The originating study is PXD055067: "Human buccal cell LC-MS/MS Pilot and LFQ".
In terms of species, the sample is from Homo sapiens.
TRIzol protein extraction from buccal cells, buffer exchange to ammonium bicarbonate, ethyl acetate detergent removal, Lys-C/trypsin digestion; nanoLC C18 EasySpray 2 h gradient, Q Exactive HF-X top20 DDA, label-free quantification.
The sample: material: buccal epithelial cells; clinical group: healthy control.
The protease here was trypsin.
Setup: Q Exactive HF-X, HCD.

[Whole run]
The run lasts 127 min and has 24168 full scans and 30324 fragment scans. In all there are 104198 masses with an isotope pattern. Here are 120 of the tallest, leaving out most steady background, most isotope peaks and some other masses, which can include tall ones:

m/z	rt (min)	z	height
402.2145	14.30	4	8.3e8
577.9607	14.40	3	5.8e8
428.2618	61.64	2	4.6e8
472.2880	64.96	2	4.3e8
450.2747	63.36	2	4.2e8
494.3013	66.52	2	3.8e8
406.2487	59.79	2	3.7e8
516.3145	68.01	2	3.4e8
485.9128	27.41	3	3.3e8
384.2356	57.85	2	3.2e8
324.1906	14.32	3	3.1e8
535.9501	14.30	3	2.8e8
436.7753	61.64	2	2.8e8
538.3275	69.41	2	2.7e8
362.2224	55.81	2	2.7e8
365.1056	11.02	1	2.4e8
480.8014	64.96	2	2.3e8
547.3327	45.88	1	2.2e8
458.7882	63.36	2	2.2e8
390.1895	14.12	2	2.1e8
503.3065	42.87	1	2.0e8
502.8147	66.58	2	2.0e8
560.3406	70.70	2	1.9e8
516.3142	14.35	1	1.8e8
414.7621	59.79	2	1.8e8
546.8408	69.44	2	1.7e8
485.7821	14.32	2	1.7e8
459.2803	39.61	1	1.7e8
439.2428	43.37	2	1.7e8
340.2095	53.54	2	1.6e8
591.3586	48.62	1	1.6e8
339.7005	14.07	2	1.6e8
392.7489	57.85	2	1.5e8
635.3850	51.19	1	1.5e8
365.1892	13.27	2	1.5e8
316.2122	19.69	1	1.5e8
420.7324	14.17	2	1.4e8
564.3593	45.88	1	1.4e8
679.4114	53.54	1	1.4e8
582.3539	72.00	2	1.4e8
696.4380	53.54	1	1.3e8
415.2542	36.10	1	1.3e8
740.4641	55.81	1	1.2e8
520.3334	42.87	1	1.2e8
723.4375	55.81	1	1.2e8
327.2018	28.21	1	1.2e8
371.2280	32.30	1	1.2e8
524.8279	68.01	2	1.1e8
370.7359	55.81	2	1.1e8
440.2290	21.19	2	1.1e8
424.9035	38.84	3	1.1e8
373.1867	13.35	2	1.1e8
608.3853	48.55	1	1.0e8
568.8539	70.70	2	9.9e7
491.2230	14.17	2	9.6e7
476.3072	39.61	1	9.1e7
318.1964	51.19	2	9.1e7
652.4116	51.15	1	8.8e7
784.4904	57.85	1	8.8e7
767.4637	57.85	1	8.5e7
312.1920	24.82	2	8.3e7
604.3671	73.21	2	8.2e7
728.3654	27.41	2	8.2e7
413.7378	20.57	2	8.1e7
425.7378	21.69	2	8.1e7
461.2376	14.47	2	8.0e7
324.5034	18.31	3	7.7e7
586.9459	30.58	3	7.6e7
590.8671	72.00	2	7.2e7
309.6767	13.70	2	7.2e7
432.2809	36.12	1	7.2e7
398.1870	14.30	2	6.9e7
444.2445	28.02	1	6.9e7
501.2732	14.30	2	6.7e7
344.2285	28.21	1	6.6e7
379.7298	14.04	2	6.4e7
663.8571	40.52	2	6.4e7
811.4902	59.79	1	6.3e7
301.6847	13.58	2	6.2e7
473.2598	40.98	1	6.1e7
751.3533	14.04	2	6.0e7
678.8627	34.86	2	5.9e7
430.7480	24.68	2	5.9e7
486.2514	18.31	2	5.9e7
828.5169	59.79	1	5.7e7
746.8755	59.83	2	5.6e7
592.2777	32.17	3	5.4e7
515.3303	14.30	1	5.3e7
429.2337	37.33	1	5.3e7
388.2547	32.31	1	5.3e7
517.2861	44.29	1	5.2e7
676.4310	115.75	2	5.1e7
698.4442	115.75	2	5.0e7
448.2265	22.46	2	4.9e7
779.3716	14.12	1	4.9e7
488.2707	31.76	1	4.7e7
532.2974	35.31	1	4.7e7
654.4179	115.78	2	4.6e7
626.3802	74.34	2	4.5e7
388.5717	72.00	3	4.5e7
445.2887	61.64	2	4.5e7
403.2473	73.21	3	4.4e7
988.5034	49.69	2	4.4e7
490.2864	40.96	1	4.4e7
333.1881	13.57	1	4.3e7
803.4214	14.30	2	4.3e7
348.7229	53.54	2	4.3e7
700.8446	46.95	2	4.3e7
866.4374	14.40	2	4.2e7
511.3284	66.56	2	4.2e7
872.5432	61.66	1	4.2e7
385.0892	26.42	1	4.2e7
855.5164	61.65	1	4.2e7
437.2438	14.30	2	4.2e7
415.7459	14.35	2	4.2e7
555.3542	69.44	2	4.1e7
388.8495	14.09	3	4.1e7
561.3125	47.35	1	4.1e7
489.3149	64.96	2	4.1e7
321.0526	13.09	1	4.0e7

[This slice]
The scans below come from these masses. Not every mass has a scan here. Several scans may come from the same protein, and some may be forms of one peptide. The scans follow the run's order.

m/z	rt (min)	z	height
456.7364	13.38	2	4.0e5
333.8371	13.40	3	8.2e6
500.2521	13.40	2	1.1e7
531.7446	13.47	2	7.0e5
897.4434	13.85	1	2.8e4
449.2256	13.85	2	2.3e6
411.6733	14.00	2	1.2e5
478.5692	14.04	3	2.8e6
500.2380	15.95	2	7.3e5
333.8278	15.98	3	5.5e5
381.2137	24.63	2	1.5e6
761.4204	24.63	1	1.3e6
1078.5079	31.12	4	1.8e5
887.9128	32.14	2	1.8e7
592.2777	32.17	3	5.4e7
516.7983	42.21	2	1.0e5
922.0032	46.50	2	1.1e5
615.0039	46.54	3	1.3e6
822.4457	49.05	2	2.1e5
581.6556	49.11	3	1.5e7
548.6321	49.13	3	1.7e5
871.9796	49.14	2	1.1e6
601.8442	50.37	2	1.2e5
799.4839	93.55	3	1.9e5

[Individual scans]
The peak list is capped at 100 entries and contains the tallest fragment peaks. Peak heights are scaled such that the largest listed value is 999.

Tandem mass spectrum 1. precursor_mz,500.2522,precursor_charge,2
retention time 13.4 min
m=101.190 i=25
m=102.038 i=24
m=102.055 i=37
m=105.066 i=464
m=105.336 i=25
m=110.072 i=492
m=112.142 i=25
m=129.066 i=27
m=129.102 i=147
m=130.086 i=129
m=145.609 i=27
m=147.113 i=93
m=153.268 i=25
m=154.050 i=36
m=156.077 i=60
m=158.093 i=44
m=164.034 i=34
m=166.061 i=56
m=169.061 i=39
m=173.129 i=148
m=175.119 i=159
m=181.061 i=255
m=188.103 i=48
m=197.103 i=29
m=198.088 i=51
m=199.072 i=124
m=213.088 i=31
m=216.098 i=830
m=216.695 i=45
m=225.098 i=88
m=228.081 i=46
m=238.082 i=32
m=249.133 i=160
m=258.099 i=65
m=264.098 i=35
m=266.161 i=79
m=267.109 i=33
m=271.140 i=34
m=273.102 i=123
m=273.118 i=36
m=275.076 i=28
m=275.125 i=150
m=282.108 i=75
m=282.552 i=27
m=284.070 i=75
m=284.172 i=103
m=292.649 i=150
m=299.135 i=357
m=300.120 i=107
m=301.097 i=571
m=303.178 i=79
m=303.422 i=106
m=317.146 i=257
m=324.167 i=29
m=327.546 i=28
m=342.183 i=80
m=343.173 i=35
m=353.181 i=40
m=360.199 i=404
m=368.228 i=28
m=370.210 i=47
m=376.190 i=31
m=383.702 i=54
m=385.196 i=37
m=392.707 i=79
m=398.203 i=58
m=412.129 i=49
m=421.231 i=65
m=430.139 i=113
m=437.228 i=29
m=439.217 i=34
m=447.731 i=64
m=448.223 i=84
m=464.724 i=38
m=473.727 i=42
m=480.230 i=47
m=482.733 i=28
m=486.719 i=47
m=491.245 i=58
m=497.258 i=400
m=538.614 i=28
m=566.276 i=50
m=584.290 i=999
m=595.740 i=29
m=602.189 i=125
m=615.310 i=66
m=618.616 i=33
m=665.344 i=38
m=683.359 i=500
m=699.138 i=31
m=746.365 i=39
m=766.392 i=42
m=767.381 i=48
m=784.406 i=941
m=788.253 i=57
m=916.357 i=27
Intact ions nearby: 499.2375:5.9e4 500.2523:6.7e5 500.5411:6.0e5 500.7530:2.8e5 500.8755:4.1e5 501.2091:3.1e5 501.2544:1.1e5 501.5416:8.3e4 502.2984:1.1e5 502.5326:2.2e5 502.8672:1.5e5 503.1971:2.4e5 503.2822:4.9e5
Call: SQTVSHGGAR (confidence 99%)
Protein: Cornulin (CRNN, Q9UBG3)
Peak identities:
* 110.072 = immonium H
* 129.066 = internal-GA
* 158.093 = y1-17
* 175.119 = y1
* 188.103 = a2
* 197.103 = internal-SH-28
* 198.088 = b2-18
* 199.072 = b2-17
* 216.098 = b2
* 225.098 = internal-SH
* 249.133 = y5^2
* 292.649 = y6^2
* 299.135 = b3-18
* 300.120 = b3-17
* 303.178 = y3
* 317.146 = b3
* 324.167 = internal-VSH
* 342.183 = y7^2
* 343.173 = y4-17
* 360.199 = y4
* 383.702 = y8-18^2
* 392.707 = y8^2
* 398.203 = b4-18
* 447.731 = y9-18^2
* 448.223 = y9-17^2
* 480.230 = y5-17
* 491.245 = p-18^2
* 497.258 = y5
* 566.276 = y6-18
* 584.290 = y6
* 665.344 = y7-18
* 683.359 = y7
* 766.392 = y8-18
* 767.381 = y8-17
* 784.406 = y8

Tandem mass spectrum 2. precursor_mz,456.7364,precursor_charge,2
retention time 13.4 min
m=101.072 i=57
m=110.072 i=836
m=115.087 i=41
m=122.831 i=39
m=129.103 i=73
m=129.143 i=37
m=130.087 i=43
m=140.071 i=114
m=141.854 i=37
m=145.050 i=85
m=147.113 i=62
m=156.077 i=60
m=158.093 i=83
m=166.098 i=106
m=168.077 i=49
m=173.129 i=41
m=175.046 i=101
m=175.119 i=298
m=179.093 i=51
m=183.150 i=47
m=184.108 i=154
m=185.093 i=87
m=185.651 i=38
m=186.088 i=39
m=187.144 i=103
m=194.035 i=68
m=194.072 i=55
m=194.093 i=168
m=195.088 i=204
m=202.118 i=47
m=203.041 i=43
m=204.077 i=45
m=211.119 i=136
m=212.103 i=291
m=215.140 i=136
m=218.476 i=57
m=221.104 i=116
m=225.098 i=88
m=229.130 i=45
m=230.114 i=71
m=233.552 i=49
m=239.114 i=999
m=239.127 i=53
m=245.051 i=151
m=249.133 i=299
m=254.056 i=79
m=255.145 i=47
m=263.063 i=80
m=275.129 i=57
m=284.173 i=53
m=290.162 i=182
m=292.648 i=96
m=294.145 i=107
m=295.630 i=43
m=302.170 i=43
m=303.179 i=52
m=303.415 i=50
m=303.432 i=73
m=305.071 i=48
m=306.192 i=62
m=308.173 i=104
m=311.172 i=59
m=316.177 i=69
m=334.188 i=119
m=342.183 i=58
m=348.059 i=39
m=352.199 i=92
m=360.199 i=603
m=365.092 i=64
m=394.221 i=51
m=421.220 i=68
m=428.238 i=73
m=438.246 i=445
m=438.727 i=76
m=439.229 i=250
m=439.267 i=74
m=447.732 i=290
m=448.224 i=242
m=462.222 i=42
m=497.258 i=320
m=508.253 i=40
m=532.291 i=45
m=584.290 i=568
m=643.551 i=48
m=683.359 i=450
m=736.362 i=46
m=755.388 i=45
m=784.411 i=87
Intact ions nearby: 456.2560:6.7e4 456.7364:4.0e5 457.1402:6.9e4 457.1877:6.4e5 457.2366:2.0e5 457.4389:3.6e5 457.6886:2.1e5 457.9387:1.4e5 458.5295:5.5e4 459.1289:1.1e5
Relative to scan 1, this peptide measures about 87.03 Da lighter. The two peak together, so the shorter may have broken off the longer in the ion source. The peaks in common include that scan's y4, y5, y5^2, y6, y6^2, y7, y7^2 and y8. Moved by the same mass: that scan's b3 to 230.114 (b2 here).
Call: QTVSHGGAR (confidence 99%)
Protein: Cornulin (CRNN, Q9UBG3)
Peak identities:
* 101.072 = a1
* 110.072 = immonium H
* 158.093 = y1-17
* 175.119 = y1
* 186.088 = internal-GGA
* 195.088 = internal-HG
* 202.118 = a2
* 212.103 = b2-18
* 225.098 = internal-SH
* 229.130 = y2-17
* 230.114 = b2
* 249.133 = y5^2
* 292.648 = y6^2
* 303.179 = y3
* 311.172 = b3-18
* 342.183 = y7^2
* 360.199 = y4
* 447.732 = p-18^2
* 448.224 = p-17^2
* 497.258 = y5
* 584.290 = y6
* 683.359 = y7
* 784.411 = y8

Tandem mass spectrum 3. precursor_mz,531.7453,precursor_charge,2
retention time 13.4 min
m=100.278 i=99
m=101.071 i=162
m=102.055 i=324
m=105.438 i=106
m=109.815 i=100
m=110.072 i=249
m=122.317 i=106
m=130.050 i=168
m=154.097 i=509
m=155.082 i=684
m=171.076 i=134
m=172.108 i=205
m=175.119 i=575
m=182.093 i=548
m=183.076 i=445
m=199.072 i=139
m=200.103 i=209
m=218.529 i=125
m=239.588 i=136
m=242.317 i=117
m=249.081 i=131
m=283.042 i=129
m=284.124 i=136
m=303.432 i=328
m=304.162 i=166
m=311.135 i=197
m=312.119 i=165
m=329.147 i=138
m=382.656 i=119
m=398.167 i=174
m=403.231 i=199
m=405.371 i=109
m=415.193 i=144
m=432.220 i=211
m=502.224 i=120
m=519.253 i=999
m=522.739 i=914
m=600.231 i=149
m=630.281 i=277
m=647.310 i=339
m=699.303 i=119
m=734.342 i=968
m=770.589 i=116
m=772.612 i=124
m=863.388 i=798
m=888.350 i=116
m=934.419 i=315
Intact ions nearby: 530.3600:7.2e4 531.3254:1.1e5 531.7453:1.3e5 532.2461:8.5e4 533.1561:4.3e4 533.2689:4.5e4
Call: QAESQSQER (confidence 99%)
Protein: Cornulin (CRNN, Q9UBG3)
Peak identities:
* 101.071 = a1
* 102.055 = immonium E
* 172.108 = a2
* 175.119 = y1
* 182.093 = b2-18
* 183.076 = b2-17
* 200.103 = b2
* 304.162 = y2
* 311.135 = b3-18
* 312.119 = b3-17
* 329.147 = b3
* 398.167 = b4-18
* 415.193 = y3-17
* 432.220 = y3
* 502.224 = y4-17
* 519.253 = y4
* 522.739 = p-18^2
* 630.281 = y5-17
* 647.310 = y5
* 734.342 = y6
* 863.388 = y7
* 934.419 = y8

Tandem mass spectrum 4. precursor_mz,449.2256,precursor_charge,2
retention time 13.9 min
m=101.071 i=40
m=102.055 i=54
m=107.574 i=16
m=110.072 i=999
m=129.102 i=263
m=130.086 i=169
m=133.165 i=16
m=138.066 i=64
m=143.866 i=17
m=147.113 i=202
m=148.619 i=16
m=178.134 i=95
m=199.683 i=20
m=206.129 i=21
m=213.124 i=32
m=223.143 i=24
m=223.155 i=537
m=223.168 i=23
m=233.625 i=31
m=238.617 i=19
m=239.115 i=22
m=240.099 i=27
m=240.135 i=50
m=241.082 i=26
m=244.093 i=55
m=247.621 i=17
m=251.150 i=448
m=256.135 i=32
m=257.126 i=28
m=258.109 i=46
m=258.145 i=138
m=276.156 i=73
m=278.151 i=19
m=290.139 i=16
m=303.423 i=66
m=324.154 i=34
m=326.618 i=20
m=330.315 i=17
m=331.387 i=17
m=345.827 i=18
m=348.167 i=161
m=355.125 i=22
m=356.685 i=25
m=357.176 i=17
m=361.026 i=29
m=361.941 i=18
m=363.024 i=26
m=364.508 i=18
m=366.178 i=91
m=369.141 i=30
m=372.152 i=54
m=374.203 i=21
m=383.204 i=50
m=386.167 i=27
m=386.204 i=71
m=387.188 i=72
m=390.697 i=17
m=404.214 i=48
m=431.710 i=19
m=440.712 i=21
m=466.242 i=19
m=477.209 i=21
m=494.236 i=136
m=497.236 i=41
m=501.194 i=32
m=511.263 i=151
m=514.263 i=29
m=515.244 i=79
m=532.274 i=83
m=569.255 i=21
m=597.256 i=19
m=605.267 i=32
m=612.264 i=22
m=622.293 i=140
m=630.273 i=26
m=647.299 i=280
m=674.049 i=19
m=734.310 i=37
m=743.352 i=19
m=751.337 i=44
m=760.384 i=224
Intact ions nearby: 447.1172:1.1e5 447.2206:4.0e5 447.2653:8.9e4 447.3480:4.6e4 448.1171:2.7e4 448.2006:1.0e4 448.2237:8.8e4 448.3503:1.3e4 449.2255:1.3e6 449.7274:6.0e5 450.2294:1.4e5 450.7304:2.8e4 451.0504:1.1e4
Call: HLDQQEK (confidence 99%)
Protein: Involucrin (IVL, P07476)
Peak identities:
* 101.071 = immonium Q
* 102.055 = immonium E
* 110.072 = immonium H
* 129.102 = y1-18
* 130.086 = y1-17
* 147.113 = y1
* 223.155 = a2
* 238.617 = b4-18^2
* 240.099 = internal-QE-18
* 244.093 = internal-DQ
* 247.621 = b4^2
* 251.150 = b2
* 257.126 = internal-QQ
* 258.109 = internal-QE
* 258.145 = y2-18
* 276.156 = y2
* 324.154 = y5^2
* 348.167 = b3-18
* 357.176 = internal-LDQ
* 366.178 = b3
* 372.152 = internal-DQQ
* 386.167 = internal-QQE
* 386.204 = y3-18
* 387.188 = y3-17
* 404.214 = y3
* 440.712 = p-17^2
* 466.242 = a4
* 477.209 = b4-17
* 494.236 = b4
* 501.194 = internal-DQQE
* 514.263 = y4-18
* 515.244 = y4-17
* 532.274 = y4
* 605.267 = b5-17
* 622.293 = b5
* 630.273 = y5-17
* 647.299 = y5
* 734.310 = b6-17
* 743.352 = y6-17
* 751.337 = b6
* 760.384 = y6

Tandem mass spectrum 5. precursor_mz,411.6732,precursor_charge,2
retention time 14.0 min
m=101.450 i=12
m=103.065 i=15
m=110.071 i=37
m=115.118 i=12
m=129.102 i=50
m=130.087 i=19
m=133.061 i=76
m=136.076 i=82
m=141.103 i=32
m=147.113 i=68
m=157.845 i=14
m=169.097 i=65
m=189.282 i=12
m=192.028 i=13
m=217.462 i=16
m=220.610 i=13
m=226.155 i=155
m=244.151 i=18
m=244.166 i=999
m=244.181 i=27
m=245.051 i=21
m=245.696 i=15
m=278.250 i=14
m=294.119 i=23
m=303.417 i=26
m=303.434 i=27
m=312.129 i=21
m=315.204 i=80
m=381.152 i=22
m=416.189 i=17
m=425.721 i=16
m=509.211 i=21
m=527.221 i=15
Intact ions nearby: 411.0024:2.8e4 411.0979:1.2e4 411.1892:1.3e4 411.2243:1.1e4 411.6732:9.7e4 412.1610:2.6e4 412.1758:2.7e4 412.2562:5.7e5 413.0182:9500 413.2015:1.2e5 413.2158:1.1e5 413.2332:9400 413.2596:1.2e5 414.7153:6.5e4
Call: SSHSQYN (confidence 90%)
Protein: Protein CDV3 homolog (CDV3, Q9UKY7)
Peak identities:
* 110.071 = immonium H
* 133.061 = y1
* 136.076 = immonium Y
* 294.119 = b3-18
* 312.129 = b3
* 381.152 = b4-18
* 509.211 = b5-18
* 527.221 = b5

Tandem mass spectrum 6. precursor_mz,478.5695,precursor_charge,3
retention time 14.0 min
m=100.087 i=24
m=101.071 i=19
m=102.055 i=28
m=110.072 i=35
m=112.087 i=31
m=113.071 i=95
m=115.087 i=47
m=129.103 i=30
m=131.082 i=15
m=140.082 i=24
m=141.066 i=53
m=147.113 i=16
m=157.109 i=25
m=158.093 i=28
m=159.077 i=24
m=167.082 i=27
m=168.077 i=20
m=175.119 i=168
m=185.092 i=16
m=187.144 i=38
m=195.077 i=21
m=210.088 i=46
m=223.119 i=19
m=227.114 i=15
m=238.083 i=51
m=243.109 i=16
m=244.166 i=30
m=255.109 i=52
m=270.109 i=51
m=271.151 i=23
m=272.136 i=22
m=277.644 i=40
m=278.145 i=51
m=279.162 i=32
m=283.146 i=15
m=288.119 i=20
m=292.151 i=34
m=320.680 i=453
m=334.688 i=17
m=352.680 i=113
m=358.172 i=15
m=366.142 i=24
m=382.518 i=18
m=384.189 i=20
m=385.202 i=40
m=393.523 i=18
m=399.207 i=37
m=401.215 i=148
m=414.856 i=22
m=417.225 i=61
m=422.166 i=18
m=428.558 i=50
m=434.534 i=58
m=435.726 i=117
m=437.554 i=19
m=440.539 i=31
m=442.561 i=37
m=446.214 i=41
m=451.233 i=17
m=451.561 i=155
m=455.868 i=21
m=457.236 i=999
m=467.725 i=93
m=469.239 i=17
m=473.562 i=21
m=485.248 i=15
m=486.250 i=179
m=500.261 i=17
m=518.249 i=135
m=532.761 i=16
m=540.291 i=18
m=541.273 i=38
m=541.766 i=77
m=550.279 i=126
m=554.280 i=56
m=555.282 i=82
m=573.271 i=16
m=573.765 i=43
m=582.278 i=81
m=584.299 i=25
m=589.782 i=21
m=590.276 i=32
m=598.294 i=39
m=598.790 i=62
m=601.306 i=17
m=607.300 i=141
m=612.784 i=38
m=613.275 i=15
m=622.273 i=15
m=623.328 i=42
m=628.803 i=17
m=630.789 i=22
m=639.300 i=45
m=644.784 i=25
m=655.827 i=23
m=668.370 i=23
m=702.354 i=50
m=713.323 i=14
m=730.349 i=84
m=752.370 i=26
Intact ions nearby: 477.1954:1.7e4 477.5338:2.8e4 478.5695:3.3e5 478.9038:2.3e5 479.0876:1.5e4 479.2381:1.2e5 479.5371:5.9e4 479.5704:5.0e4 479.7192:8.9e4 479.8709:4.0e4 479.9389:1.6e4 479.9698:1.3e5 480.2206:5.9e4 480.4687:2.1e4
Call: RNQTTEM[+15.9949]RPER (confidence 99%)
Protein: Cornulin (CRNN, Q9UBG3)
Peak identities:
* 101.071 = immonium Q
* 102.055 = immonium E
* 112.087 = immonium R-17
* 157.109 = y1-18
* 158.093 = y1-17
* 175.119 = y1
* 271.151 = b2
* 279.162 = y4^2
* 292.151 = b5-18^2
* 320.680 = y5-64^2
* 352.680 = y5^2
* 384.189 = y3-17
* 399.207 = b3
* 401.215 = y3
* 435.726 = y7-64^2
* 457.236 = p-64^3
* 467.725 = y7^2
* 486.250 = y8-64^2
* 500.261 = b4
* 518.249 = y8^2
* 540.291 = y4-17
* 550.279 = y9-64^2
* 573.271 = y9-18^2
* 573.765 = y9-17^2
* 582.278 = y9^2
* 601.306 = b5
* 607.300 = y10-64^2
* 630.789 = y10-17^2
* 639.300 = y10^2
* 702.354 = a6
* 713.323 = b6-17
* 730.349 = b6

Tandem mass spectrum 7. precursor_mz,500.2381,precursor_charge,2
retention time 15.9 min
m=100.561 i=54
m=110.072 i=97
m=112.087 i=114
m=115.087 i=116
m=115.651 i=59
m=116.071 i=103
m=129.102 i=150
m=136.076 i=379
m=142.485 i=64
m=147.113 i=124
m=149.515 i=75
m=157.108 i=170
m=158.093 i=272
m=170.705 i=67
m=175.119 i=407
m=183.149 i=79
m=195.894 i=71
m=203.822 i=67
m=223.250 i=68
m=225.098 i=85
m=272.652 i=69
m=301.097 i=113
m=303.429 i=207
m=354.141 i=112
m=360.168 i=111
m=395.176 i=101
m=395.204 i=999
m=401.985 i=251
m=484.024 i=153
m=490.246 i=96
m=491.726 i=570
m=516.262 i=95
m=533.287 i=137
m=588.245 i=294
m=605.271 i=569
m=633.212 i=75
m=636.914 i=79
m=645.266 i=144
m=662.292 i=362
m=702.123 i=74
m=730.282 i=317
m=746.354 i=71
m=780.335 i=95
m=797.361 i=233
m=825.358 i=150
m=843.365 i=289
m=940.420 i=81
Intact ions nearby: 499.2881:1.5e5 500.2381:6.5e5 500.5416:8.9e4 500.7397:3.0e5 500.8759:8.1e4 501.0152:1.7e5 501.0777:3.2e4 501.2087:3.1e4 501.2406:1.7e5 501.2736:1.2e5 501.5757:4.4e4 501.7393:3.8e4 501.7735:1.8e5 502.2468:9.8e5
Call: RLGM[+31.9898]DGYR (confidence 85%)
Protein: Lysozyme C (LYZ, P61626)
Peak identities:
* 112.087 = immonium R-17
* 136.076 = immonium Y
* 157.108 = y1-18
* 158.093 = y1-17
* 175.119 = y1
* 395.204 = y3
* 490.246 = b4
* 491.726 = p-17^2
* 588.245 = b5-17
* 605.271 = b5
* 645.266 = b6-17
* 662.292 = b6
* 730.282 = y6
* 797.361 = a7
* 825.358 = b7
* 843.365 = y7

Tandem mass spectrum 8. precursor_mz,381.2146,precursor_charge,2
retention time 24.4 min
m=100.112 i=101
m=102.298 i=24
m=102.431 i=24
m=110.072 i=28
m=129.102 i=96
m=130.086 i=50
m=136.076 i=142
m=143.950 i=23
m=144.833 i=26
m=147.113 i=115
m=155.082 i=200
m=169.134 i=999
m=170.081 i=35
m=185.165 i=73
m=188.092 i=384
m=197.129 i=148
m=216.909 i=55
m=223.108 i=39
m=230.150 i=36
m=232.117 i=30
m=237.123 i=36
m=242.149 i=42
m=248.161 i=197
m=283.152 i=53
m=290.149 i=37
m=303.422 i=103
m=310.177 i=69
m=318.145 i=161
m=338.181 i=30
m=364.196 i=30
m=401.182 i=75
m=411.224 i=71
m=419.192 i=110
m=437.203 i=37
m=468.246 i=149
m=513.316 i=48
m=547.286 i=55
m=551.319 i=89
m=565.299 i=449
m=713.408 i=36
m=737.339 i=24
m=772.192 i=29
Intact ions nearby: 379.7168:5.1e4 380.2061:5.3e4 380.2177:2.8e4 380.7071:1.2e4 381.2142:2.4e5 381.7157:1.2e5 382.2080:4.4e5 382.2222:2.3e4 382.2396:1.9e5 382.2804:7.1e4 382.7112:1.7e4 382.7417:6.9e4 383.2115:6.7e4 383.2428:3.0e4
Call: PVPGYTK (confidence 99%)
Protein: Small proline-rich protein 3 (SPRR3, Q9UBC9)
Peak identities:
* 129.102 = y1-18
* 130.086 = y1-17
* 136.076 = immonium Y
* 147.113 = y1
* 155.082 = internal-PG
* 169.134 = a2
* 197.129 = b2
* 230.150 = y2-18
* 248.161 = y2
* 283.152 = y5^2
* 318.145 = internal-PGY
* 411.224 = y3
* 419.192 = internal-PGYT
* 468.246 = y4
* 547.286 = y5-18
* 565.299 = y5

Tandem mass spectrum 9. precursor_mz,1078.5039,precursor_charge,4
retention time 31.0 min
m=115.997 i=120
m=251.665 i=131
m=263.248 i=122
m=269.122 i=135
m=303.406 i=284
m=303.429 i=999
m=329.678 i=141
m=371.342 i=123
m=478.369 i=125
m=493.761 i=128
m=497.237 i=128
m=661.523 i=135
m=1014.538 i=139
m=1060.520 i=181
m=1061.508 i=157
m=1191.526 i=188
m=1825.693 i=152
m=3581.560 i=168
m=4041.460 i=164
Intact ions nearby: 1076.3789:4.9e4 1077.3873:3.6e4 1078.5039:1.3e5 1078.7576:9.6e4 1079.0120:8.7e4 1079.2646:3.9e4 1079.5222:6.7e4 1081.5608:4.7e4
Call: no peptide assigned

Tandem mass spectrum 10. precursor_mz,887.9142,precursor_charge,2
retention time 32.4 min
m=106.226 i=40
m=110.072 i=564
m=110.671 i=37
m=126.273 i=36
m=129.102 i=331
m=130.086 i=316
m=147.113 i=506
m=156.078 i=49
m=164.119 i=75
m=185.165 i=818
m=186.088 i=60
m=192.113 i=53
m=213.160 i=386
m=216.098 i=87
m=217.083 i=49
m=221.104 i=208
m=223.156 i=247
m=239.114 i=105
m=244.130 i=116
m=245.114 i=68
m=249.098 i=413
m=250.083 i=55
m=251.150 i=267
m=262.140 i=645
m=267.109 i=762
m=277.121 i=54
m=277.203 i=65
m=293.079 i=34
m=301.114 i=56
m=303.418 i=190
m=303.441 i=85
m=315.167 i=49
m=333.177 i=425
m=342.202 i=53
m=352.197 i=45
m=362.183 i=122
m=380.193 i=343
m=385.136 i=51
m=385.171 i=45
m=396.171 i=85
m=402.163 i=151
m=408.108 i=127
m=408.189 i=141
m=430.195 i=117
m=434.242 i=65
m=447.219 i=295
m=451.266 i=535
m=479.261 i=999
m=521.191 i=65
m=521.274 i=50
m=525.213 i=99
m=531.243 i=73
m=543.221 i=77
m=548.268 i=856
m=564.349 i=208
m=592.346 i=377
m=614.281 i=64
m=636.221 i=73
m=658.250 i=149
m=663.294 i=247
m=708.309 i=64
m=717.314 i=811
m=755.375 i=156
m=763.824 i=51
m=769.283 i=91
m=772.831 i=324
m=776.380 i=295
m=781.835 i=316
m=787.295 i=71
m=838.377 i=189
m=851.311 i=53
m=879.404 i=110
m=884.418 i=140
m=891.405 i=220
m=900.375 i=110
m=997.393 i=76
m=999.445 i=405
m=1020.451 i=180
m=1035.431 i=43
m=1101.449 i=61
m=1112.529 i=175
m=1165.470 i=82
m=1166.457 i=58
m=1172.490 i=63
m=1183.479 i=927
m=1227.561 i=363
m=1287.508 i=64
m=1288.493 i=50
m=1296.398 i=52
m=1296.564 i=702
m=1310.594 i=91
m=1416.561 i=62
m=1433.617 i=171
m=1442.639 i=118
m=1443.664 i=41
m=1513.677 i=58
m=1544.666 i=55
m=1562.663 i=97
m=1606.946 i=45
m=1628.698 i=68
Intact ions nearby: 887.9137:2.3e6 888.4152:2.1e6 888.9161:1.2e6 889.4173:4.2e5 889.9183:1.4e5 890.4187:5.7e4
Call: VIEHIM[+31.9898]EDLDTNADK (confidence 90%)
Protein: Protein S100-A9 (S100A9, P06702)
Peak identities:
* 110.072 = immonium H
* 129.102 = y1-18
* 130.086 = y1-17
* 147.113 = y1
* 185.165 = a2
* 186.088 = internal-NA
* 213.160 = b2
* 216.098 = internal-TN
* 217.083 = internal-DT
* 223.156 = internal-HI-28
* 239.114 = internal-EH-28
* 244.130 = y2-18
* 245.114 = y2-17
* 249.098 = internal-EH-18
* 251.150 = internal-HI
* 262.140 = y2
* 267.109 = internal-EH
* 277.121 = internal-IM[+31.9898]
* 293.079 = internal-M[+31.9898]E
* 301.114 = internal-NAD
* 315.167 = y3-18
* 333.177 = y3
* 342.202 = b3
* 362.183 = internal-IEH-18
* 380.193 = internal-IEH
* 402.163 = internal-DTNA
* 408.108 = internal-M[+31.9898]ED
* 430.195 = y4-17
* 447.219 = y4
* 451.266 = a4
* 479.261 = b4
* 521.191 = internal-IM[+31.9898]ED
* 531.243 = y5-17
* 543.221 = internal-EHIM[+31.9898]
* 548.268 = y5
* 564.349 = a5
* 592.346 = b5
* 614.281 = b10^2
* 663.294 = y6
* 708.309 = y12-18^2
* 717.314 = y12^2
* 755.375 = b6
* 772.831 = y13-18^2
* 776.380 = y7
* 781.835 = y13^2
* 838.377 = y14^2
* 879.404 = p-17^2
* 884.418 = b7
* 891.405 = y8
* 999.445 = b8
* 1020.451 = y9
* 1112.529 = b9
* 1165.470 = y10-18
* 1166.457 = y10-17
* 1183.479 = y10
* 1227.561 = b10
* 1296.564 = y11
* 1310.594 = b11-18
* 1433.617 = y12
* 1442.639 = b12
* 1513.677 = b13
* 1544.666 = y13-18
* 1562.663 = y13
* 1628.698 = b14

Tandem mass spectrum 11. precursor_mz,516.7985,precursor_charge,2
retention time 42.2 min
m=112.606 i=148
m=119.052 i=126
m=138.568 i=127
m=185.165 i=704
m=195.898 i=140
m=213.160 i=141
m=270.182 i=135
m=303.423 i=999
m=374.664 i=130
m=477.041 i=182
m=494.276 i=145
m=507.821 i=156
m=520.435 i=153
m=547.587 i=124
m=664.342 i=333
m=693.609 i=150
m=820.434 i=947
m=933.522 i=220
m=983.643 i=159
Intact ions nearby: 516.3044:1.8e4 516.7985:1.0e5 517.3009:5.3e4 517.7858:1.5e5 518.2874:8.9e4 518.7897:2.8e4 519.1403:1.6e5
Call: VLGVNVM[+31.9898]LR (confidence 85%)
Protein: Cellular retinoic acid-binding protein 2 (CRABP2, P29373)
Peak identities:
* 185.165 = a2
* 213.160 = b2
* 270.182 = b3
* 664.342 = y5
* 820.434 = y7
* 933.522 = y8

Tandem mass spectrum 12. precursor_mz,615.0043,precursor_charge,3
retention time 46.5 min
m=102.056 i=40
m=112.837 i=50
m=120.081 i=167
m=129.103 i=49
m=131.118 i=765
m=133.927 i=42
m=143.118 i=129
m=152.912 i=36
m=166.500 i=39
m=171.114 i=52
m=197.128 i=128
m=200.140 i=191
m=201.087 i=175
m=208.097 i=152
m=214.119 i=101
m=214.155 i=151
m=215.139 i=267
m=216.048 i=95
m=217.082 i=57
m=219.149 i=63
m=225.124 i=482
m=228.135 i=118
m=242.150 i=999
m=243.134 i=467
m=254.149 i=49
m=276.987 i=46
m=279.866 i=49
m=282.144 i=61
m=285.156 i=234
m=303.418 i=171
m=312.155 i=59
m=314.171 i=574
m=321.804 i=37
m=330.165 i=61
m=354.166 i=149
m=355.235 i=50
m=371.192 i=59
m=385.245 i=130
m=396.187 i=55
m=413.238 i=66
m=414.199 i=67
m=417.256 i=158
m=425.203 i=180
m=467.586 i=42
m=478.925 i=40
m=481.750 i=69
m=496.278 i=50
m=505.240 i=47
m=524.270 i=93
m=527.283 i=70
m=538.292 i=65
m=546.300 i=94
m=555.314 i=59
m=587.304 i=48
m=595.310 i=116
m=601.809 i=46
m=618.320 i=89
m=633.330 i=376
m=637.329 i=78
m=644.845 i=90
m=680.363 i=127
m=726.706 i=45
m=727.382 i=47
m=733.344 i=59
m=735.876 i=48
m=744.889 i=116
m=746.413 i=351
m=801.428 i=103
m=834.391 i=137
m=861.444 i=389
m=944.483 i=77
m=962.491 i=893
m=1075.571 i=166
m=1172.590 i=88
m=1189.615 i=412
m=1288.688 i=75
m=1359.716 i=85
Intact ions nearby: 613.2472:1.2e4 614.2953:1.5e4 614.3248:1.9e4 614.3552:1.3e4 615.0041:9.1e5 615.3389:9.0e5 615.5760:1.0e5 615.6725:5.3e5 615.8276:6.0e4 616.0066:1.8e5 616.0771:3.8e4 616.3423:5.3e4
Call: LQLEAVNITDLSENRK (confidence 99%)
Protein: Interleukin-1 receptor antagonist protein (IL1RN, P18510)
Peak identities:
* 102.056 = immonium E
* 129.103 = y1-18
* 143.118 = internal-AV-28
* 171.114 = internal-AV
* 197.128 = internal-IT-18
* 200.140 = internal-NI-28
* 201.087 = internal-EA
* 214.119 = internal-VN
* 214.155 = a2
* 215.139 = internal-IT
* 217.082 = internal-TD
* 225.124 = b2-17
* 228.135 = internal-NI
* 242.150 = b2
* 243.134 = internal-LE
* 285.156 = internal-AVN
* 312.155 = internal-ITD-18
* 314.171 = internal-LEA
* 330.165 = internal-ITD
* 355.235 = b3
* 371.192 = internal-QLE
* 413.238 = internal-LEAV
* 414.199 = internal-EAVN
* 417.256 = y3
* 481.750 = y8^2
* 538.292 = y9^2
* 546.300 = y4
* 555.314 = b5
* 595.310 = y10^2
* 633.330 = y5
* 644.845 = y11^2
* 680.363 = y12^2
* 735.876 = y13-18^2
* 744.889 = y13^2
* 746.413 = y6
* 801.428 = y14^2
* 861.444 = y7
* 944.483 = y8-18
* 962.491 = y8
* 1075.571 = y9
* 1172.590 = y10-17
* 1189.615 = y10
* 1288.688 = y11
* 1359.716 = y12

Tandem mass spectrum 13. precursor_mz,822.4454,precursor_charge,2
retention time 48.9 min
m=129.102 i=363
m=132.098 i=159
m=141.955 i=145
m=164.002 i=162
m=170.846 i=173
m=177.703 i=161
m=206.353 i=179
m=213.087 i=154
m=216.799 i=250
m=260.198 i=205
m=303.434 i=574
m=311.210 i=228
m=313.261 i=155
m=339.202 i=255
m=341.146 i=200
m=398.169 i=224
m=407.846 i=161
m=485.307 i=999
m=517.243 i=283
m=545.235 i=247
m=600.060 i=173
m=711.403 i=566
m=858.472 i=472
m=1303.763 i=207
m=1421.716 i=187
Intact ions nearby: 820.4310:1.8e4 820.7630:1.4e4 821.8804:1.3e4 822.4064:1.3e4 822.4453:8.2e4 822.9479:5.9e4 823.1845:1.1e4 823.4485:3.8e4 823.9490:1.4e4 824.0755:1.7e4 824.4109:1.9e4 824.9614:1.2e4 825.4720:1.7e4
Call: PDQGFIKFPEPGAIK (confidence 99%)
Protein: Small proline-rich protein 3 (SPRR3, Q9UBC9)
Peak identities:
* 129.102 = y1-18
* 213.087 = b2
* 260.198 = y2
* 339.202 = internal-PGAI
* 341.146 = b3
* 398.169 = b4
* 485.307 = y5
* 517.243 = a5
* 545.235 = b5
* 711.403 = y7
* 858.472 = y8

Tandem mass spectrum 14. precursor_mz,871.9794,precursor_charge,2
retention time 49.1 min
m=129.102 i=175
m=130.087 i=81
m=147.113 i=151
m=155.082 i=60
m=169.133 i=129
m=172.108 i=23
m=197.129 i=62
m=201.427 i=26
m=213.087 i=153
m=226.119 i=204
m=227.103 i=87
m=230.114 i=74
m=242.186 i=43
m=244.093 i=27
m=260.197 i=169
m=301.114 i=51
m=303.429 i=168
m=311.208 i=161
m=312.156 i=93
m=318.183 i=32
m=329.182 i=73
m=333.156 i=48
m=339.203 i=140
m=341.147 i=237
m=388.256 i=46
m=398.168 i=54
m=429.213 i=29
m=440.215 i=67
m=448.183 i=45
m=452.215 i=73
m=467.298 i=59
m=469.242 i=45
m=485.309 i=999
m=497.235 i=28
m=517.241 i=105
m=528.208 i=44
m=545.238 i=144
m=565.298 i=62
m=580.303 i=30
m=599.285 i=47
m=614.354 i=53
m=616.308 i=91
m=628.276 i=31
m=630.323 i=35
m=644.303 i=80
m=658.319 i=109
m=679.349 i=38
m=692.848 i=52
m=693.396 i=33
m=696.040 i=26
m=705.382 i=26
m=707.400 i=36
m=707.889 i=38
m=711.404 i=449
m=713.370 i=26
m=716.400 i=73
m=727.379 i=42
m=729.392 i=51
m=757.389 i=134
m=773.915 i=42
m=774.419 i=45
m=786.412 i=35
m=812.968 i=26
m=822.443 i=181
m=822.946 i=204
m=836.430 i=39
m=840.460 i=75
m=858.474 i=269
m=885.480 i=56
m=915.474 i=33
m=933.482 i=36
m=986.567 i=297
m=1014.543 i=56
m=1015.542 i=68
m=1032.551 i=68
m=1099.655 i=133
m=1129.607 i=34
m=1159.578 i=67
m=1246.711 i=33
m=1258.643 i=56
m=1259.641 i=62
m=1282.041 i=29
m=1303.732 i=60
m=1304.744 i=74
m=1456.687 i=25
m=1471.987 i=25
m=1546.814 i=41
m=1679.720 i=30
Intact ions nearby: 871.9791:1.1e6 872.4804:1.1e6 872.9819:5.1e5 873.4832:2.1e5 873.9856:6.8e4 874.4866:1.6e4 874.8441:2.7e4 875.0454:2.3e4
Relative to scan 13, the neutral mass is about 99.07 Da heavier. Recurring here: scan 13's y2, y5, y7 and y8. Shifted by that mass: scan 13's b2 to 312.156 (b3 here), b3 to 440.215 (b4 here), b4 to 497.235 (b5 here), b5 to 644.303 (b6 here).
Call: VPDQGFIKFPEPGAIK (confidence 99%)
Protein: Small proline-rich protein 3 (SPRR3, Q9UBC9)
Peak identities:
* 129.102 = y1-18
* 130.087 = y1-17
* 147.113 = y1
* 155.082 = internal-PG
* 169.133 = a2
* 197.129 = b2
* 213.087 = internal-PD
* 226.119 = internal-PGA
* 227.103 = internal-PE
* 242.186 = y2-18
* 244.093 = internal-DQ
* 260.197 = y2
* 301.114 = internal-DQG
* 312.156 = b3
* 318.183 = internal-GFI
* 333.156 = internal-QGF
* 339.203 = internal-PGAI
* 341.147 = internal-PDQ
* 388.256 = y4
* 398.168 = internal-PDQG
* 440.215 = b4
* 448.183 = internal-DQGF
* 452.215 = internal-PEPGA
* 469.242 = a5
* 485.309 = y5
* 497.235 = b5
* 545.238 = internal-PDQGF
* 565.298 = b10^2
* 614.354 = y6
* 616.308 = a6
* 644.303 = b6
* 658.319 = internal-PDQGFI
* 693.396 = y7-18
* 707.400 = y13-18^2
* 707.889 = y13-17^2
* 711.404 = y7
* 716.400 = y13^2
* 729.392 = a7
* 757.389 = b7
* 773.915 = y14^2
* 774.419 = y14^2 13C
* 822.443 = y15^2
* 822.946 = y15^2 13C
* 840.460 = y8-18
* 858.474 = y8
* 885.480 = b8
* 986.567 = y9
* 1014.543 = b9-18
* 1015.542 = b9-18 13C
* 1032.551 = b9
* 1099.655 = y10
* 1129.607 = b10
* 1246.711 = y11
* 1258.643 = b11
* 1259.641 = b11 13C
* 1303.732 = y12
* 1304.744 = y12 13C
* 1546.814 = y14

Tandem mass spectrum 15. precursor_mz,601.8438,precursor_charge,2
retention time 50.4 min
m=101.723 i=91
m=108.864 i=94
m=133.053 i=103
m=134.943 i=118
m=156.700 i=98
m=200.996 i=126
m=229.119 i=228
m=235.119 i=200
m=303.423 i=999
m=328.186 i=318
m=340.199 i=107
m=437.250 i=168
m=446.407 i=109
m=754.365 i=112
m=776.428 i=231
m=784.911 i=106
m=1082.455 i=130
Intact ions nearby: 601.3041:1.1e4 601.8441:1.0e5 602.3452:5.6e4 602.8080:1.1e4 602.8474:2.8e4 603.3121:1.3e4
Call: IDVVPIEPHAL (confidence 99%)
Protein: Interleukin-1 receptor antagonist protein (IL1RN, P18510)
Peak identities:
* 229.119 = b2
* 328.186 = b3
* 340.199 = y3
* 437.250 = y4
* 776.428 = y7

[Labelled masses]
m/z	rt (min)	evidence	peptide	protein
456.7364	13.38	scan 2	QTVSHGGAR	CRNN
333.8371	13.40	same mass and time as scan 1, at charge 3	SQTVSHGGAR	CRNN
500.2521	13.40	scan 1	SQTVSHGGAR	CRNN
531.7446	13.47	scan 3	QAESQSQER	CRNN
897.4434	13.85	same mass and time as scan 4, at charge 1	HLDQQEK	IVL
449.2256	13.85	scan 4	HLDQQEK	IVL
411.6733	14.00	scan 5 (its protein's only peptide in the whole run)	SSHSQYN	CDV3 (rests on one peptide)
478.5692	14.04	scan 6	RNQTTEM[+15.9949]RPER	CRNN
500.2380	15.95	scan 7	RLGM[+31.9898]DGYR	LYZ
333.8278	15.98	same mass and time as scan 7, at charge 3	RLGM[+31.9898]DGYR	LYZ
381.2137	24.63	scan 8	PVPGYTK	SPRR3
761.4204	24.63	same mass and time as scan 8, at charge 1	PVPGYTK	SPRR3
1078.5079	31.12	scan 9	unknown	-
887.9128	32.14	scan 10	VIEHIM[+31.9898]EDLDTNADK	S100A9
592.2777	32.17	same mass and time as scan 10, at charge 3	VIEHIM[+31.9898]EDLDTNADK	S100A9
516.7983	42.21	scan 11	VLGVNVM[+31.9898]LR	CRABP2
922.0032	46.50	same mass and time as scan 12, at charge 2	LQLEAVNITDLSENRK	IL1RN
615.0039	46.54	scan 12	LQLEAVNITDLSENRK	IL1RN
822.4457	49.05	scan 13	PDQGFIKFPEPGAIK	SPRR3
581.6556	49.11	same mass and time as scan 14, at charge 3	VPDQGFIKFPEPGAIK	SPRR3
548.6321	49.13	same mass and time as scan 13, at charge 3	PDQGFIKFPEPGAIK	SPRR3
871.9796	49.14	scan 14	VPDQGFIKFPEPGAIK	SPRR3
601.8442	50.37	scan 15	IDVVPIEPHAL	IL1RN
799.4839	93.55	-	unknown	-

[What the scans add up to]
- Scans 1, 2, 3 and 6: 4 peptides of Cornulin (CRNN, Q9UBG3). These scans cover residues 170-178, 200-210 and 363-372 of its 495 residues.
- Scans 8, 13 and 14: 3 peptides of Small proline-rich protein 3 (SPRR3, Q9UBC9). These scans cover residues 117-132 and 142-148 of its 169 residues.
- Scans 12 and 15: 2 peptides of Interleukin-1 receptor antagonist protein (IL1RN, P18510). These scans cover residues 71-81 and 103-118 of its 177 residues.